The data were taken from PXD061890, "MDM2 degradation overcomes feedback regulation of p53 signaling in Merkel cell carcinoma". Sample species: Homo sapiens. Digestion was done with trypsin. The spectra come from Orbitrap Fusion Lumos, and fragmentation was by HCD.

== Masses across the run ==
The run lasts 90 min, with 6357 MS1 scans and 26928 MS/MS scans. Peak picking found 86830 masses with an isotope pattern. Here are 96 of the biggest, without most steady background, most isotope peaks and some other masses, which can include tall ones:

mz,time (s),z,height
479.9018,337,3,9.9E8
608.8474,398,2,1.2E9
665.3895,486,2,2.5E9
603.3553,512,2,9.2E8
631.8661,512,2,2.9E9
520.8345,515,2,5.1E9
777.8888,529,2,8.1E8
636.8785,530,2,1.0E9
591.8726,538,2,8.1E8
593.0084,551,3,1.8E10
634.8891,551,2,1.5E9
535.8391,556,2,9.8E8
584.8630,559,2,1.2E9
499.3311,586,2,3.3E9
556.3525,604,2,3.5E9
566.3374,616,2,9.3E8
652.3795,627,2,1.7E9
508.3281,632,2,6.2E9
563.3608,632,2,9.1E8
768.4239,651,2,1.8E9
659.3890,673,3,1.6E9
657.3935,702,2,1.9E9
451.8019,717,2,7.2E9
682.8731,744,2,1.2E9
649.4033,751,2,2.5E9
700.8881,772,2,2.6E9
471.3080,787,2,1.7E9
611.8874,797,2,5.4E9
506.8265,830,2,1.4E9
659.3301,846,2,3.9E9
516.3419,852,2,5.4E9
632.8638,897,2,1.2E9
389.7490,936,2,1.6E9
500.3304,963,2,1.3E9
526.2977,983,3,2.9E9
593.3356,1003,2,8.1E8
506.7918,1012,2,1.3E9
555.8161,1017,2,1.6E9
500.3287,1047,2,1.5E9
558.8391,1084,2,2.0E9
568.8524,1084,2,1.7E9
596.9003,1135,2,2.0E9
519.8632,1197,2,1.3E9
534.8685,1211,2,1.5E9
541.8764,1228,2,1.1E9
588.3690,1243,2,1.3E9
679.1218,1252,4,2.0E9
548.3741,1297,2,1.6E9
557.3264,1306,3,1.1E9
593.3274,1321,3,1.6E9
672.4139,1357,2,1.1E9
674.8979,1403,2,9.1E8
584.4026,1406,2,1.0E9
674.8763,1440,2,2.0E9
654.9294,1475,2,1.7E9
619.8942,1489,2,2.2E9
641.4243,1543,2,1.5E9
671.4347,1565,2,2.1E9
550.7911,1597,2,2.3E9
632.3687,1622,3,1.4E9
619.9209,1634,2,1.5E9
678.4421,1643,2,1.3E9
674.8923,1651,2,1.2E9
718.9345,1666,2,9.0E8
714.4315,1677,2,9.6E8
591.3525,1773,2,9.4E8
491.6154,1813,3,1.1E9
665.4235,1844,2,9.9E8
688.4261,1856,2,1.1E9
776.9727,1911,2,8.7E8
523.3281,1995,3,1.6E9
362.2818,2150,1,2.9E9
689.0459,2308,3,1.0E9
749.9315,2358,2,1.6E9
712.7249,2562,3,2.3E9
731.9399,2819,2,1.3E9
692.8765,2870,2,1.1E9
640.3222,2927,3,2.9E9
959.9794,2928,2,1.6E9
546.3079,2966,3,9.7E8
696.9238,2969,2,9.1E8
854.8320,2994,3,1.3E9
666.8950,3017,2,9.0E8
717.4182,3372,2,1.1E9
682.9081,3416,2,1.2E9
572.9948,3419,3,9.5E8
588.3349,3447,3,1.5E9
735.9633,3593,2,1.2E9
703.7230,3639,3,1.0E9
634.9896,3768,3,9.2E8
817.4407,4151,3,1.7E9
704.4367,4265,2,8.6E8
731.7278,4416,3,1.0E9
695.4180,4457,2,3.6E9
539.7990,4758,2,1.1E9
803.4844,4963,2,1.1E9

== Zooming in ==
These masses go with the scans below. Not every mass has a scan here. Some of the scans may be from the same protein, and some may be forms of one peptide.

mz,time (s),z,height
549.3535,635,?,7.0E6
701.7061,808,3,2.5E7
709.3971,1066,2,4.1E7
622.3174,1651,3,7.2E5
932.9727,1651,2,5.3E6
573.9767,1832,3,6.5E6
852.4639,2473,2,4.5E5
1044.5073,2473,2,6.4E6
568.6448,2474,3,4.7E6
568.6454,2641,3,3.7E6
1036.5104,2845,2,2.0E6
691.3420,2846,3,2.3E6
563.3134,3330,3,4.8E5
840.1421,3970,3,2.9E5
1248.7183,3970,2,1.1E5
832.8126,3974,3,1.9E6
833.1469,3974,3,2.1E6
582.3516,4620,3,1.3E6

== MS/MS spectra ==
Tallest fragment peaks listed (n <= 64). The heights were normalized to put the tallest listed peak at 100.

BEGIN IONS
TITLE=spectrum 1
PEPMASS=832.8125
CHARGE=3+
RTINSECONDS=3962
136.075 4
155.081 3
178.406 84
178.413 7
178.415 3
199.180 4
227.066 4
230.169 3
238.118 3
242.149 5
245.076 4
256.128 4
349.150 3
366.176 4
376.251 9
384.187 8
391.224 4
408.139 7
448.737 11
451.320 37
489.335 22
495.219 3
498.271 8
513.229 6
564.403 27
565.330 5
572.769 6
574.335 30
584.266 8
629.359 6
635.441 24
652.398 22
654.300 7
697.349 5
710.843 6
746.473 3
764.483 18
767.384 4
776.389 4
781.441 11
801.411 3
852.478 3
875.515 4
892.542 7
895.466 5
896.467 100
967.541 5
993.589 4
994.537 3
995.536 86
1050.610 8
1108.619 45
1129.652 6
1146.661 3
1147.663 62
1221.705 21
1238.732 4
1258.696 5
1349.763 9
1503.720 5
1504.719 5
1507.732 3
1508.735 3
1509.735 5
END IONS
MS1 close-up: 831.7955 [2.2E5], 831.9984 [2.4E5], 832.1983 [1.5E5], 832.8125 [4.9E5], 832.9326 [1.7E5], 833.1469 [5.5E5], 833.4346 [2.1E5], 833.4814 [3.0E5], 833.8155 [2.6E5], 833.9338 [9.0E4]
Peaks accounted for:
136.075	immonium Y
155.081	int. PG
227.066	int. ED-H2O
238.118	int. PGT-H2O
242.149	int. LQ
245.076	int. ED
256.128	int. PGT
376.251	b1
384.187	int. QPGT
408.139	int. YED
451.320	y1
489.335	b2
513.229	int. PGTQE
564.403	y2
565.330	y8-H2O^2
574.335	y8^2
584.266	int. PGTQEA
629.359	y9-H2O^2
635.441	y3
652.398	b3
746.473	y4-H2O
764.483	y4
781.441	b4
875.515	y5-NH3
892.542	y5
896.467	b5
967.541	a6
993.589	y6
995.536	b6
1050.610	y7
1108.619	b7
1129.652	y8-H2O
1147.663	y8
1221.705	b8
1258.696	y9-NH3
1349.763	b9
Assignment: (+304.21)-ALYEDVILQPGTQEALK(+304.21) [firm]
Protein: E1A-binding protein p400 (EP400, Q96L91)

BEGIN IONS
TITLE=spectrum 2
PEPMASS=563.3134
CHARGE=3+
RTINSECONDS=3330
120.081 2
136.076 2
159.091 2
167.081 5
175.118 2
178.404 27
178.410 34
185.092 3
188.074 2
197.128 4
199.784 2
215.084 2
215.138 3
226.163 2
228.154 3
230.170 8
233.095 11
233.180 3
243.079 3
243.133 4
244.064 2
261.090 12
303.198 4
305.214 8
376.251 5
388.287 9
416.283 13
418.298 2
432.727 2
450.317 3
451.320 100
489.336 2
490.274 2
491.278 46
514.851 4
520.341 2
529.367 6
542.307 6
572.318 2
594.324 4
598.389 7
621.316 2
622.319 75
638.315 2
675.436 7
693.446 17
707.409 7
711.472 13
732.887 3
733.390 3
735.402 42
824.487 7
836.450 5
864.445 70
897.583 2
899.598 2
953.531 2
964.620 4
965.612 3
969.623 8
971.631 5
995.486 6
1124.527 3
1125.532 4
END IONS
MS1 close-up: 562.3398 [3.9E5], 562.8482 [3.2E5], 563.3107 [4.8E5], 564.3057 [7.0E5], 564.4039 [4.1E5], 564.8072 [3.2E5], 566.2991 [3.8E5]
Peaks accounted for:
215.138	int. LE-CO
226.163	y1^2
233.095	int. EM-CO
243.079	int. EM-H2O
243.133	int. LE
261.090	int. EM
305.214	cleaved tag
376.251	b1
451.320	y1
491.278	b2
594.324	a3
622.319	b3
675.436	y3-H2O
693.446	y3
707.409	a4
735.402	b4
824.487	y4
836.450	a5
864.445	b5
953.531	y5
995.486	b6
1124.527	b7
1125.532	b7 13C
Assignment: (+304.21)-ADMLEMELK(+304.21) [firm]
Protein: Mitotic spindle assembly checkpoint protein MAD1 (MAD1L1, Q9Y6D9)

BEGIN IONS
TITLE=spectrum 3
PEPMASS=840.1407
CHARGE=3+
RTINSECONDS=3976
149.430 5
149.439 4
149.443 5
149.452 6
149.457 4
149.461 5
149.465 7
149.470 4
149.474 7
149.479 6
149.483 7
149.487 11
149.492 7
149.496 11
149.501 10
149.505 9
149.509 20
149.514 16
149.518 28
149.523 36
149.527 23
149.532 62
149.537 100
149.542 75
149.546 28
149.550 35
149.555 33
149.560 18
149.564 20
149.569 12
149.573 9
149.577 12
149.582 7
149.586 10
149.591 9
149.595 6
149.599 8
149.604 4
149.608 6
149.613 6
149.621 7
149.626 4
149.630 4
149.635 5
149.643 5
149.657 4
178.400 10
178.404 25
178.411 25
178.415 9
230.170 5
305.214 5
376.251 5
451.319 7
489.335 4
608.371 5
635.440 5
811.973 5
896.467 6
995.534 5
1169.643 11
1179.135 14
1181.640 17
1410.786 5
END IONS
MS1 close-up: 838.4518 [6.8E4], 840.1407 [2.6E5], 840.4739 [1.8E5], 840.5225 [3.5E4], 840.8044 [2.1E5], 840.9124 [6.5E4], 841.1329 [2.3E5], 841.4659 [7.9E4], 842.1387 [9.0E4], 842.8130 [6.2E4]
Peaks accounted for:
305.214	cleaved tag
376.251	b1
451.319	y1
489.335	b2
635.440	y3
811.973	y12^2
896.467	b5
995.534	b6
1169.643	y8
1410.786	y10
Assignment: (+304.21)-ALYEDVILQPGTQEALK(+304.21) + a sodium ion in place of a proton (+21.982 Da) (site open) [tentative]
Protein: E1A-binding protein p400 (EP400, Q96L91), if the peptide is right

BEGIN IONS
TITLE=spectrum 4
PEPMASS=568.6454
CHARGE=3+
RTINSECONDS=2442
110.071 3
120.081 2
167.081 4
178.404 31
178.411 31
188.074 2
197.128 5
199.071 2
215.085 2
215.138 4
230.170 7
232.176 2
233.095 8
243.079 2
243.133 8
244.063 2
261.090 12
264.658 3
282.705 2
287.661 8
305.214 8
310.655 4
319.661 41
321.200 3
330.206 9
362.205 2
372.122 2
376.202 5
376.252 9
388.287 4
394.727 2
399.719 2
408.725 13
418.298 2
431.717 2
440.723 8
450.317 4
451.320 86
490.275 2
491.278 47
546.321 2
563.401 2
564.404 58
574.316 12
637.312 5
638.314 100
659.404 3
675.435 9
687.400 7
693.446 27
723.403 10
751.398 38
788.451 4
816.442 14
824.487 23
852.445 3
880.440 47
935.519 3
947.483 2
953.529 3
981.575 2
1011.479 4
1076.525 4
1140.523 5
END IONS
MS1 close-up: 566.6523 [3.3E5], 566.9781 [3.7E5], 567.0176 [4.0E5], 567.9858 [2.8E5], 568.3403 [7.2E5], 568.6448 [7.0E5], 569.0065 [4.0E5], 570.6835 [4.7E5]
Against scan 2, the neutral mass is about 16.00 Da heavier. The peaks in common include that scan's b1, b2, y1, y3, y4 and y5. Shifted by that mass: that scan's b3 to 638.314, b4 to 751.398, b5 to 880.440, b6 to 1011.479, b7 to 1140.523.
Peaks accounted for:
215.138	int. LE-CO
233.095	int. EM-CO
243.079	int. EM-H2O
243.133	int. LE
261.090	int. EM
282.705	y2^2
305.214	cleaved tag
376.252	b1
451.320	y1
491.278	b2
564.404	y2
574.316	b3-CH4SO
638.314	b3
675.435	y3-H2O
687.400	b4-CH4SO
693.446	y3
723.403	a4
751.398	b4
816.442	b5-CH4SO
824.487	y4
852.445	a5
880.440	b5
935.519	y5-H2O
947.483	b6-CH4SO
953.529	y5
1011.479	b6
1076.525	b7-CH4SO
1140.523	b7
Assignment: (+304.21)-ADM(+15.99)LEMELK(+304.21) [firm]
Protein: Mitotic spindle assembly checkpoint protein MAD1 (MAD1L1, Q9Y6D9)

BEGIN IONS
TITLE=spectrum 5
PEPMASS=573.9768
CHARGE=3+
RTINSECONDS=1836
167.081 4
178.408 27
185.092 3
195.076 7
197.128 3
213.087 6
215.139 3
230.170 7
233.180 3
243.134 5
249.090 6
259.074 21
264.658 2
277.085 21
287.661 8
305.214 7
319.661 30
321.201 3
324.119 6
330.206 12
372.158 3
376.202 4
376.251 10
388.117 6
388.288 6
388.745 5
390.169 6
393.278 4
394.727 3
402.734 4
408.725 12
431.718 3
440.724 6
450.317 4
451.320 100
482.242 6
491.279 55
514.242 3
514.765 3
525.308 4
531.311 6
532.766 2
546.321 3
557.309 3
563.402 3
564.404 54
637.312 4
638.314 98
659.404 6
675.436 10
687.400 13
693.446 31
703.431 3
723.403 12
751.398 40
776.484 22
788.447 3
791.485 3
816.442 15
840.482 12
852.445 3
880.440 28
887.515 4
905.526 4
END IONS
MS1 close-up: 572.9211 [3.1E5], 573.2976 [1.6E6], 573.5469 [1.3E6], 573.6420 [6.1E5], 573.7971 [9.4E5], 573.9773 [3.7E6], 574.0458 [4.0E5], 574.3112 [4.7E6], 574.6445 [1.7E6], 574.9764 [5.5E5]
Relative to scan 4, the neutral mass is about 15.99 Da heavier. The peaks in common include that scan's b1, b2, b3, b4, b5, y1, y2 and y3. Shifted by that mass: that scan's y4 to 840.482.
Peaks accounted for:
215.139	int. LE-CO
243.134	int. LE
249.090	int. EM(+15.99)-CO
259.074	int. EM(+15.99)-H2O
277.085	int. EM(+15.99)
305.214	cleaved tag
372.158	int. M(+15.99)LE-H2O
376.251	b1
390.169	int. M(+15.99)LE
451.320	y1
491.279	b2
564.404	y2
638.314	b3
675.436	y3-H2O
687.400	b4-CH4SO
693.446	y3
723.403	a4
751.398	b4
776.484	y4-CH4SO
816.442	b5-CH4SO
840.482	y4
852.445	a5
880.440	b5
905.526	y5-CH4SO
Assignment: (+304.21)-ADM(+15.99)LEM(+15.99)ELK(+304.21) [firm]
Protein: Mitotic spindle assembly checkpoint protein MAD1 (MAD1L1, Q9Y6D9)

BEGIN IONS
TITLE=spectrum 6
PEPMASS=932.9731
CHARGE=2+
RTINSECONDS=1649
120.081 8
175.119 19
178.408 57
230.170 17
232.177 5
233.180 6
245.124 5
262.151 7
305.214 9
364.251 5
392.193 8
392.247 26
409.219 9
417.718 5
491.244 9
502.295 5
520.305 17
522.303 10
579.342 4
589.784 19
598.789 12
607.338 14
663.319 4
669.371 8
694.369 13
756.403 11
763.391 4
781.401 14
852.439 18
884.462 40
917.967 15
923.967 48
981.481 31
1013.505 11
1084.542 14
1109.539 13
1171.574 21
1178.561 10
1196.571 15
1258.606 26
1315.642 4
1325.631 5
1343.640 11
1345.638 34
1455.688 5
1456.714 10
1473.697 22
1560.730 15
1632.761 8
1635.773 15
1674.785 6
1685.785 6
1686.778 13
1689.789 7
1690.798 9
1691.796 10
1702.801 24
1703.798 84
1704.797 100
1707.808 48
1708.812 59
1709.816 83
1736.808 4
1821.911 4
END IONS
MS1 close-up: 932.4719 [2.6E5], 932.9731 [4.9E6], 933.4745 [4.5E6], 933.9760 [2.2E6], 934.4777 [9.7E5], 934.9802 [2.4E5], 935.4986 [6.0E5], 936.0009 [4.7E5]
Peaks accounted for:
120.081	immonium F
175.119	y1
245.124	y2-NH3
262.151	y2
305.214	cleaved tag
364.251	a1
392.193	y3-NH3
392.247	b1
409.219	y3
502.295	b2-H2O
520.305	b2
522.303	y4
579.342	a3
607.338	b3
669.371	y5
694.369	b4
756.403	y6
763.391	b5-H2O
781.401	b5
852.439	b6
884.462	y7
923.967	p-H2O^2
981.481	b7
1013.505	y8
1084.542	y9
1109.539	b8
1171.574	y10
1178.561	b9-H2O
1196.571	b9
1258.606	y11
1315.642	a10
1325.631	b10-H2O
1343.640	b10
1345.638	y12
1455.688	y13-H2O
1456.714	b11
1473.697	y13
Assignment: (+304.21)-SQSSSAEQSFLFSR [firm]
Protein: Mitotic spindle assembly checkpoint protein MAD1 (MAD1L1, Q9Y6D9)

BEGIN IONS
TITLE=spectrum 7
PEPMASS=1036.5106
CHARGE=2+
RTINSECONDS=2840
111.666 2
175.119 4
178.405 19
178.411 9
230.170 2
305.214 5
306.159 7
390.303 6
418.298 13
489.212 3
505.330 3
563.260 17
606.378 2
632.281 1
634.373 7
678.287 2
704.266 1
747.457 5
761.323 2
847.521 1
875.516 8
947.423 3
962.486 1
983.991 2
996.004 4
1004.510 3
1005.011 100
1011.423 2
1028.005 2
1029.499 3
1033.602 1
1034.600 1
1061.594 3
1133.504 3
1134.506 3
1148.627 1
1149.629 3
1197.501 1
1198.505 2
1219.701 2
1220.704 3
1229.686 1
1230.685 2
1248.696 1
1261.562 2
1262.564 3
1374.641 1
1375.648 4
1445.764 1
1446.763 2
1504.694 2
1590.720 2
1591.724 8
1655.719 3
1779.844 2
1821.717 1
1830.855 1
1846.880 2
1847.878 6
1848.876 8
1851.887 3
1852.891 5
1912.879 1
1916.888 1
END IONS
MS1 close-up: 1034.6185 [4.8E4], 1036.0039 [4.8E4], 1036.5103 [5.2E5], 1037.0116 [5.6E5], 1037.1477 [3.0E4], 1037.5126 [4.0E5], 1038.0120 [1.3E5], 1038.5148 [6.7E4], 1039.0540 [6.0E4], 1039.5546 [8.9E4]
Peaks accounted for:
175.119	y1
305.214	cleaved tag
306.159	y2
390.303	a1
418.298	b1
505.330	b2
563.260	y4
606.378	a3
634.373	b3
678.287	y5
747.457	b4
761.323	y6-CH4SO
847.521	a5
875.516	b5
947.423	y8-CH4SO
1004.510	p-CH4SO^2
1011.423	y8
1028.005	p-NH3^2
1033.602	a6
1034.600	a6 13C
1061.594	b6
1133.504	y9-CH4SO
1134.506	y9-CH4SO 13C
1148.627	b7
1197.501	y9
1198.505	y9 13C
1229.686	b8-H2O
1261.562	y10-CH4SO
1374.641	y11-CH4SO
1445.764	b10-CH4SO
1446.763	b10-CH4SO 13C
1590.720	y13-CH4SO
Assignment: (+304.21)-ISELQWSVM(+15.99)DQEMR [firm]
Protein: Mitotic spindle assembly checkpoint protein MAD1 (MAD1L1, Q9Y6D9)

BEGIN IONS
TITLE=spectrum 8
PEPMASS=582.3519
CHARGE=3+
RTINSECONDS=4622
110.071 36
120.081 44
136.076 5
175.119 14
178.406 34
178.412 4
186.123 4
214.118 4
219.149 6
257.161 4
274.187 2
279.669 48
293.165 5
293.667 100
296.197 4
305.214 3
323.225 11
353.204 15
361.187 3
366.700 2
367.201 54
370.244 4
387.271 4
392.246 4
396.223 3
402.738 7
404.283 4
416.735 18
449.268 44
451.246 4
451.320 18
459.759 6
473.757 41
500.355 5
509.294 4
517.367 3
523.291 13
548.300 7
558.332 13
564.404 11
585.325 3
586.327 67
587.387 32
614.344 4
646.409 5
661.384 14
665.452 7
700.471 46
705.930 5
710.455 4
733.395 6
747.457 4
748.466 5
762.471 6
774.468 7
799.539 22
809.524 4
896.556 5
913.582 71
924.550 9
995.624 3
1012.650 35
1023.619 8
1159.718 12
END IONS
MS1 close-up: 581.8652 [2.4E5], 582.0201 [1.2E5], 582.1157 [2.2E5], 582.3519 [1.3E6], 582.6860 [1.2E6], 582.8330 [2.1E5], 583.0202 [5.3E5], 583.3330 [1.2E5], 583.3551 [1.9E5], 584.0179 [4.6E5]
Peaks accounted for:
110.071	immonium H
120.081	immonium F
175.119	y1
186.123	int. VN-CO
214.118	int. VN
257.161	y2-NH3
274.187	y2
293.667	b3^2
305.214	cleaved tag
361.187	int. FVN
367.201	b4^2
370.244	y3-NH3
387.271	y3
392.246	b1
416.735	b5^2
449.268	b2
473.757	b6^2
500.355	y4
523.291	b7^2
558.332	a3
586.327	b3
587.387	y5
614.344	b9-H2O^2
700.471	y6
733.395	b4
799.539	y7
896.556	y8-NH3
913.582	y8
995.624	y9-NH3
1012.650	y9
1159.718	y10
Assignment: (+304.21)-SGHFVNVLSILVR [firm]
Protein: E1A-binding protein p400 (EP400, Q96L91)

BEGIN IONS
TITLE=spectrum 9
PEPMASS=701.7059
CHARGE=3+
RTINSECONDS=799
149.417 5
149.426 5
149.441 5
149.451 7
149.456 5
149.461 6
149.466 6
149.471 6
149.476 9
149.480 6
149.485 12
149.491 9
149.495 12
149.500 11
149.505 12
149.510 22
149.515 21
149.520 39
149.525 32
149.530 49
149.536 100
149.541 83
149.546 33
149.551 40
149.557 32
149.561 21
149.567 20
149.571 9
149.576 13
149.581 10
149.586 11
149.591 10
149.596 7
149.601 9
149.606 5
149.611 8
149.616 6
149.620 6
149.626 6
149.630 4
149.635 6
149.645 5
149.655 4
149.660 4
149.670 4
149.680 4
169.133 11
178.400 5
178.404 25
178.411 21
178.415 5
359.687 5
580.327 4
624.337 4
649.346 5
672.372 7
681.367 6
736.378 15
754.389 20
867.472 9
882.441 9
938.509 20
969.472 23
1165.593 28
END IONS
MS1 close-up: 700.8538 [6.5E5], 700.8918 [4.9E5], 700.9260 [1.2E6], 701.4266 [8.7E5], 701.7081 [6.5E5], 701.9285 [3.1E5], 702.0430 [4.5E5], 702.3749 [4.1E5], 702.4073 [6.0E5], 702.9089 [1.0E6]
Peaks accounted for:
580.327	b3
649.346	b4-H2O
681.367	y7
736.378	b5-H2O
754.389	b5
867.472	b6
882.441	y10
938.509	b7
969.472	y11
1165.593	y13
Assignment: (+304.21)-SSTSSLAPVSGSGPGPSPAR [good]
Protein: E1A-binding protein p400 (EP400, Q96L91)

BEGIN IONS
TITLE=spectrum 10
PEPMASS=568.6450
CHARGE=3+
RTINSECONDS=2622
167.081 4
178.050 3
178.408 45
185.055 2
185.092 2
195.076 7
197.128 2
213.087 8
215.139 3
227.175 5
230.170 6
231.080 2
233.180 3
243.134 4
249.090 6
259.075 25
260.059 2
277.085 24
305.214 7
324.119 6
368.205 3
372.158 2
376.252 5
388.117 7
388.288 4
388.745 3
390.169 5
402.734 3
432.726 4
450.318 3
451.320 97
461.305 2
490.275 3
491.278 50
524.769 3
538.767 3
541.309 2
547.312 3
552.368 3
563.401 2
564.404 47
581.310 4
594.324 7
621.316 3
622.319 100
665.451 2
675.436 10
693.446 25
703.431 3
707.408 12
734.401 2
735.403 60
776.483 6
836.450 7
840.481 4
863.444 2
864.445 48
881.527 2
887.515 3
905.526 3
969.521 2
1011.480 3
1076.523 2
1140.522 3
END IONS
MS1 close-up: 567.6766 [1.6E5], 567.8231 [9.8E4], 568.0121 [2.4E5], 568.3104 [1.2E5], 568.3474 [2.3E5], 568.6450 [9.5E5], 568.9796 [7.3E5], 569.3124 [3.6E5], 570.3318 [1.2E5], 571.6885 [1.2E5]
Same precursor as scan 4, but 3 min later. A modification may sit on another residue here, which would move the fragments between the two sites. Shared peaks include scan 4's b1, b2, b6, b7, y1, y2 and y3.
Peaks accounted for:
215.139	int. LE-CO
243.134	int. LE
249.090	int. EM(+15.99)-CO
259.075	int. EM(+15.99)-H2O
277.085	int. EM(+15.99)
305.214	cleaved tag
372.158	int. LEM(+15.99)-H2O
376.252	b1
390.169	int. LEM(+15.99)
451.320	y1
491.278	b2
547.312	p-CH4SO^3
564.404	y2
594.324	a3
622.319	b3
675.436	y3-H2O
693.446	y3
707.408	a4
735.403	b4
776.483	y4-CH4SO
836.450	a5
840.481	y4
864.445	b5
905.526	y5-CH4SO
969.521	y5
1011.480	b6
1076.523	b7-CH4SO
1140.522	b7
Assignment: (+304.21)-ADMLEM(+15.99)ELK(+304.21) [firm]
Protein: Mitotic spindle assembly checkpoint protein MAD1 (MAD1L1, Q9Y6D9)

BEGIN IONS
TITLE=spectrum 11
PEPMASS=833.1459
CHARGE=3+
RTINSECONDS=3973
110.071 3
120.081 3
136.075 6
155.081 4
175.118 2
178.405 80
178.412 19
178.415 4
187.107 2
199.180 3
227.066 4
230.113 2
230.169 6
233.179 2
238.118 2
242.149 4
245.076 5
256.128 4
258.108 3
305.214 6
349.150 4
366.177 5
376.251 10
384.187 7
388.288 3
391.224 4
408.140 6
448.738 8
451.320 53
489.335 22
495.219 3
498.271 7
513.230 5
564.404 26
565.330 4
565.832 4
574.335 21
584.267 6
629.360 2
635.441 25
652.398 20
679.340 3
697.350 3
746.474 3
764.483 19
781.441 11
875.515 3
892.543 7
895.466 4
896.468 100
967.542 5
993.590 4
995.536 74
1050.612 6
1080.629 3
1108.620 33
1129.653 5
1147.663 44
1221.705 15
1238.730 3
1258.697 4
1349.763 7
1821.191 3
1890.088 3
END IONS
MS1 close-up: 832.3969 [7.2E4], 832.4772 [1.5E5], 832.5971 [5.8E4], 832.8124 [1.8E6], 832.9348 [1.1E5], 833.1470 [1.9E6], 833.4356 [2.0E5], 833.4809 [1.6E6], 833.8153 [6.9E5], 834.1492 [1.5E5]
Peaks accounted for:
136.075	immonium Y
155.081	int. PG
227.066	int. ED-H2O
230.113	int. TQ
238.118	int. PGT-H2O
242.149	int. LQ
245.076	int. ED
256.128	int. PGT
258.108	int. QE
305.214	cleaved tag
376.251	b1
384.187	int. QPGT
408.140	int. YED
451.320	y1
489.335	b2
513.230	int. PGTQE
564.404	y2
565.330	y8-H2O^2
565.832	y8-H2O^2 13C
574.335	y8^2
584.267	int. PGTQEA
629.360	y9-H2O^2
635.441	y3
652.398	b3
746.474	y4-H2O
764.483	y4
781.441	b4
875.515	y5-NH3
892.543	y5
896.468	b5
967.542	a6
993.590	y6
995.536	b6
1050.612	y7
1080.629	a7
1108.620	b7
1129.653	y8-H2O
1147.663	y8
1221.705	b8
1258.697	y9-NH3
1349.763	b9
Assignment: (+304.21)-ALYEDVILQPGTQEALK(+304.21) picked at isotope +1 [firm]
Protein: E1A-binding protein p400 (EP400, Q96L91)

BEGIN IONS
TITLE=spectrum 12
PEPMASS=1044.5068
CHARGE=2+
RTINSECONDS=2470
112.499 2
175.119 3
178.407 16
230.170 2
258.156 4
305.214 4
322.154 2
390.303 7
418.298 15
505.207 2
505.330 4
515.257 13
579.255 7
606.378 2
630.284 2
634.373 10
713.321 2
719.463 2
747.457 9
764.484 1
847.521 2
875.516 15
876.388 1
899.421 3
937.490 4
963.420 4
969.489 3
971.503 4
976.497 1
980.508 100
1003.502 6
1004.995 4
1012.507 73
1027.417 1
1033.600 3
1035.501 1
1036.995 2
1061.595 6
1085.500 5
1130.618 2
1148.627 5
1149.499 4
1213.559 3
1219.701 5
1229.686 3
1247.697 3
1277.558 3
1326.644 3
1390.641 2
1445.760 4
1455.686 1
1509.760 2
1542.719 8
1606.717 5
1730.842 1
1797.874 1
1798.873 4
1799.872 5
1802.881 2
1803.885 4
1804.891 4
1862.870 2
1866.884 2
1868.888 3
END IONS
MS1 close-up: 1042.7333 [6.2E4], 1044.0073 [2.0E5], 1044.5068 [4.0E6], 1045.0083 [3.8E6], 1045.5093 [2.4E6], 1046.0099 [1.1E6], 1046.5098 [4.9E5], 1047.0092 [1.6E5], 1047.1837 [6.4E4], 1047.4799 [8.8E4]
Against scan 7, this peptide measures about 15.99 Da heavier. Recurring here: that scan's b1, b2, b3, b4, b5, b6, b7 and y1. Shifted by that mass: scan 7's y2 to 322.154, y4 to 579.255, y8 to 1027.417.
Peaks accounted for:
175.119	y1
258.156	y2-CH4SO
305.214	cleaved tag
322.154	y2
390.303	a1
418.298	b1
505.207	y8-H2O^2
505.330	b2
515.257	y4-CH4SO
579.255	y4
606.378	a3
630.284	y5-CH4SO
634.373	b3
719.463	a4
747.457	b4
847.521	a5
875.516	b5
876.388	y7-CH4SO
963.420	y8-CH4SO
1012.507	p-CH4SO^2
1027.417	y8
1033.600	a6
1035.501	p-H2O^2
1061.595	b6
1130.618	b7-H2O
1148.627	b7
1149.499	y9-CH4SO
1219.701	a8
1229.686	b8-H2O
1247.697	b8
1277.558	y10-CH4SO
1390.641	y11-CH4SO
1445.760	b10-CH4SO
1509.760	b10
1606.717	y13-CH4SO
Assignment: (+304.21)-ISELQWSVM(+15.99)DQEM(+15.99)R [firm]
Protein: Mitotic spindle assembly checkpoint protein MAD1 (MAD1L1, Q9Y6D9)

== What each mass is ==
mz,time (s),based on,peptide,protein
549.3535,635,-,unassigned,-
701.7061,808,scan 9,(+304.21)-SSTSSLAPVSGSGPGPSPAR,EP400
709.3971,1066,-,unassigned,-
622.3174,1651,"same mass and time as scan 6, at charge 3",(+304.21)-SQSSSAEQSFLFSR,MAD1L1
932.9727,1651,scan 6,(+304.21)-SQSSSAEQSFLFSR,MAD1L1
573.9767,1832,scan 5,(+304.21)-ADM(+15.99)LEM(+15.99)ELK(+304.21),MAD1L1
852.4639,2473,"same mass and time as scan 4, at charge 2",(+304.21)-ADM(+15.99)LEMELK(+304.21),MAD1L1
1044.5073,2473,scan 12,(+304.21)-ISELQWSVM(+15.99)DQEM(+15.99)R,MAD1L1
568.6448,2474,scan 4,(+304.21)-ADM(+15.99)LEMELK(+304.21),MAD1L1
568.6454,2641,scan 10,(+304.21)-ADMLEM(+15.99)ELK(+304.21),MAD1L1
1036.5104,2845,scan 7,(+304.21)-ISELQWSVM(+15.99)DQEMR,MAD1L1
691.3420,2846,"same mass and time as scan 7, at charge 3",(+304.21)-ISELQWSVM(+15.99)DQEMR,MAD1L1
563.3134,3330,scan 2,(+304.21)-ADMLEMELK(+304.21),MAD1L1
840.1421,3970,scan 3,"(+304.21)-ALYEDVILQPGTQEALK(+304.21) plus a sodium ion in place of a proton (+21.982 Da), site not determined (only a guess)","EP400, if the peptide is right"
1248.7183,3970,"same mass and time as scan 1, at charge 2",(+304.21)-ALYEDVILQPGTQEALK(+304.21),EP400
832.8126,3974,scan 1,(+304.21)-ALYEDVILQPGTQEALK(+304.21),EP400
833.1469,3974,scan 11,(+304.21)-ALYEDVILQPGTQEALK(+304.21) picked at isotope +1,EP400
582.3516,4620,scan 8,(+304.21)-SGHFVNVLSILVR,EP400

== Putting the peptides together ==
- Scans 1, 8, 9 and 11: 3 peptides of E1A-binding protein p400 (EP400, Q96L91). These scans cover residues 701-720 and 1334-1363 of its 3159 residues. Scan 3 may belong here too.
- Scans 2, 4, 5, 6, 7, 10 and 12: 3 peptides of Mitotic spindle assembly checkpoint protein MAD1 (MAD1L1, Q9Y6D9). These scans cover residues 166-179, 470-478 and 482-495 of its 718 residues.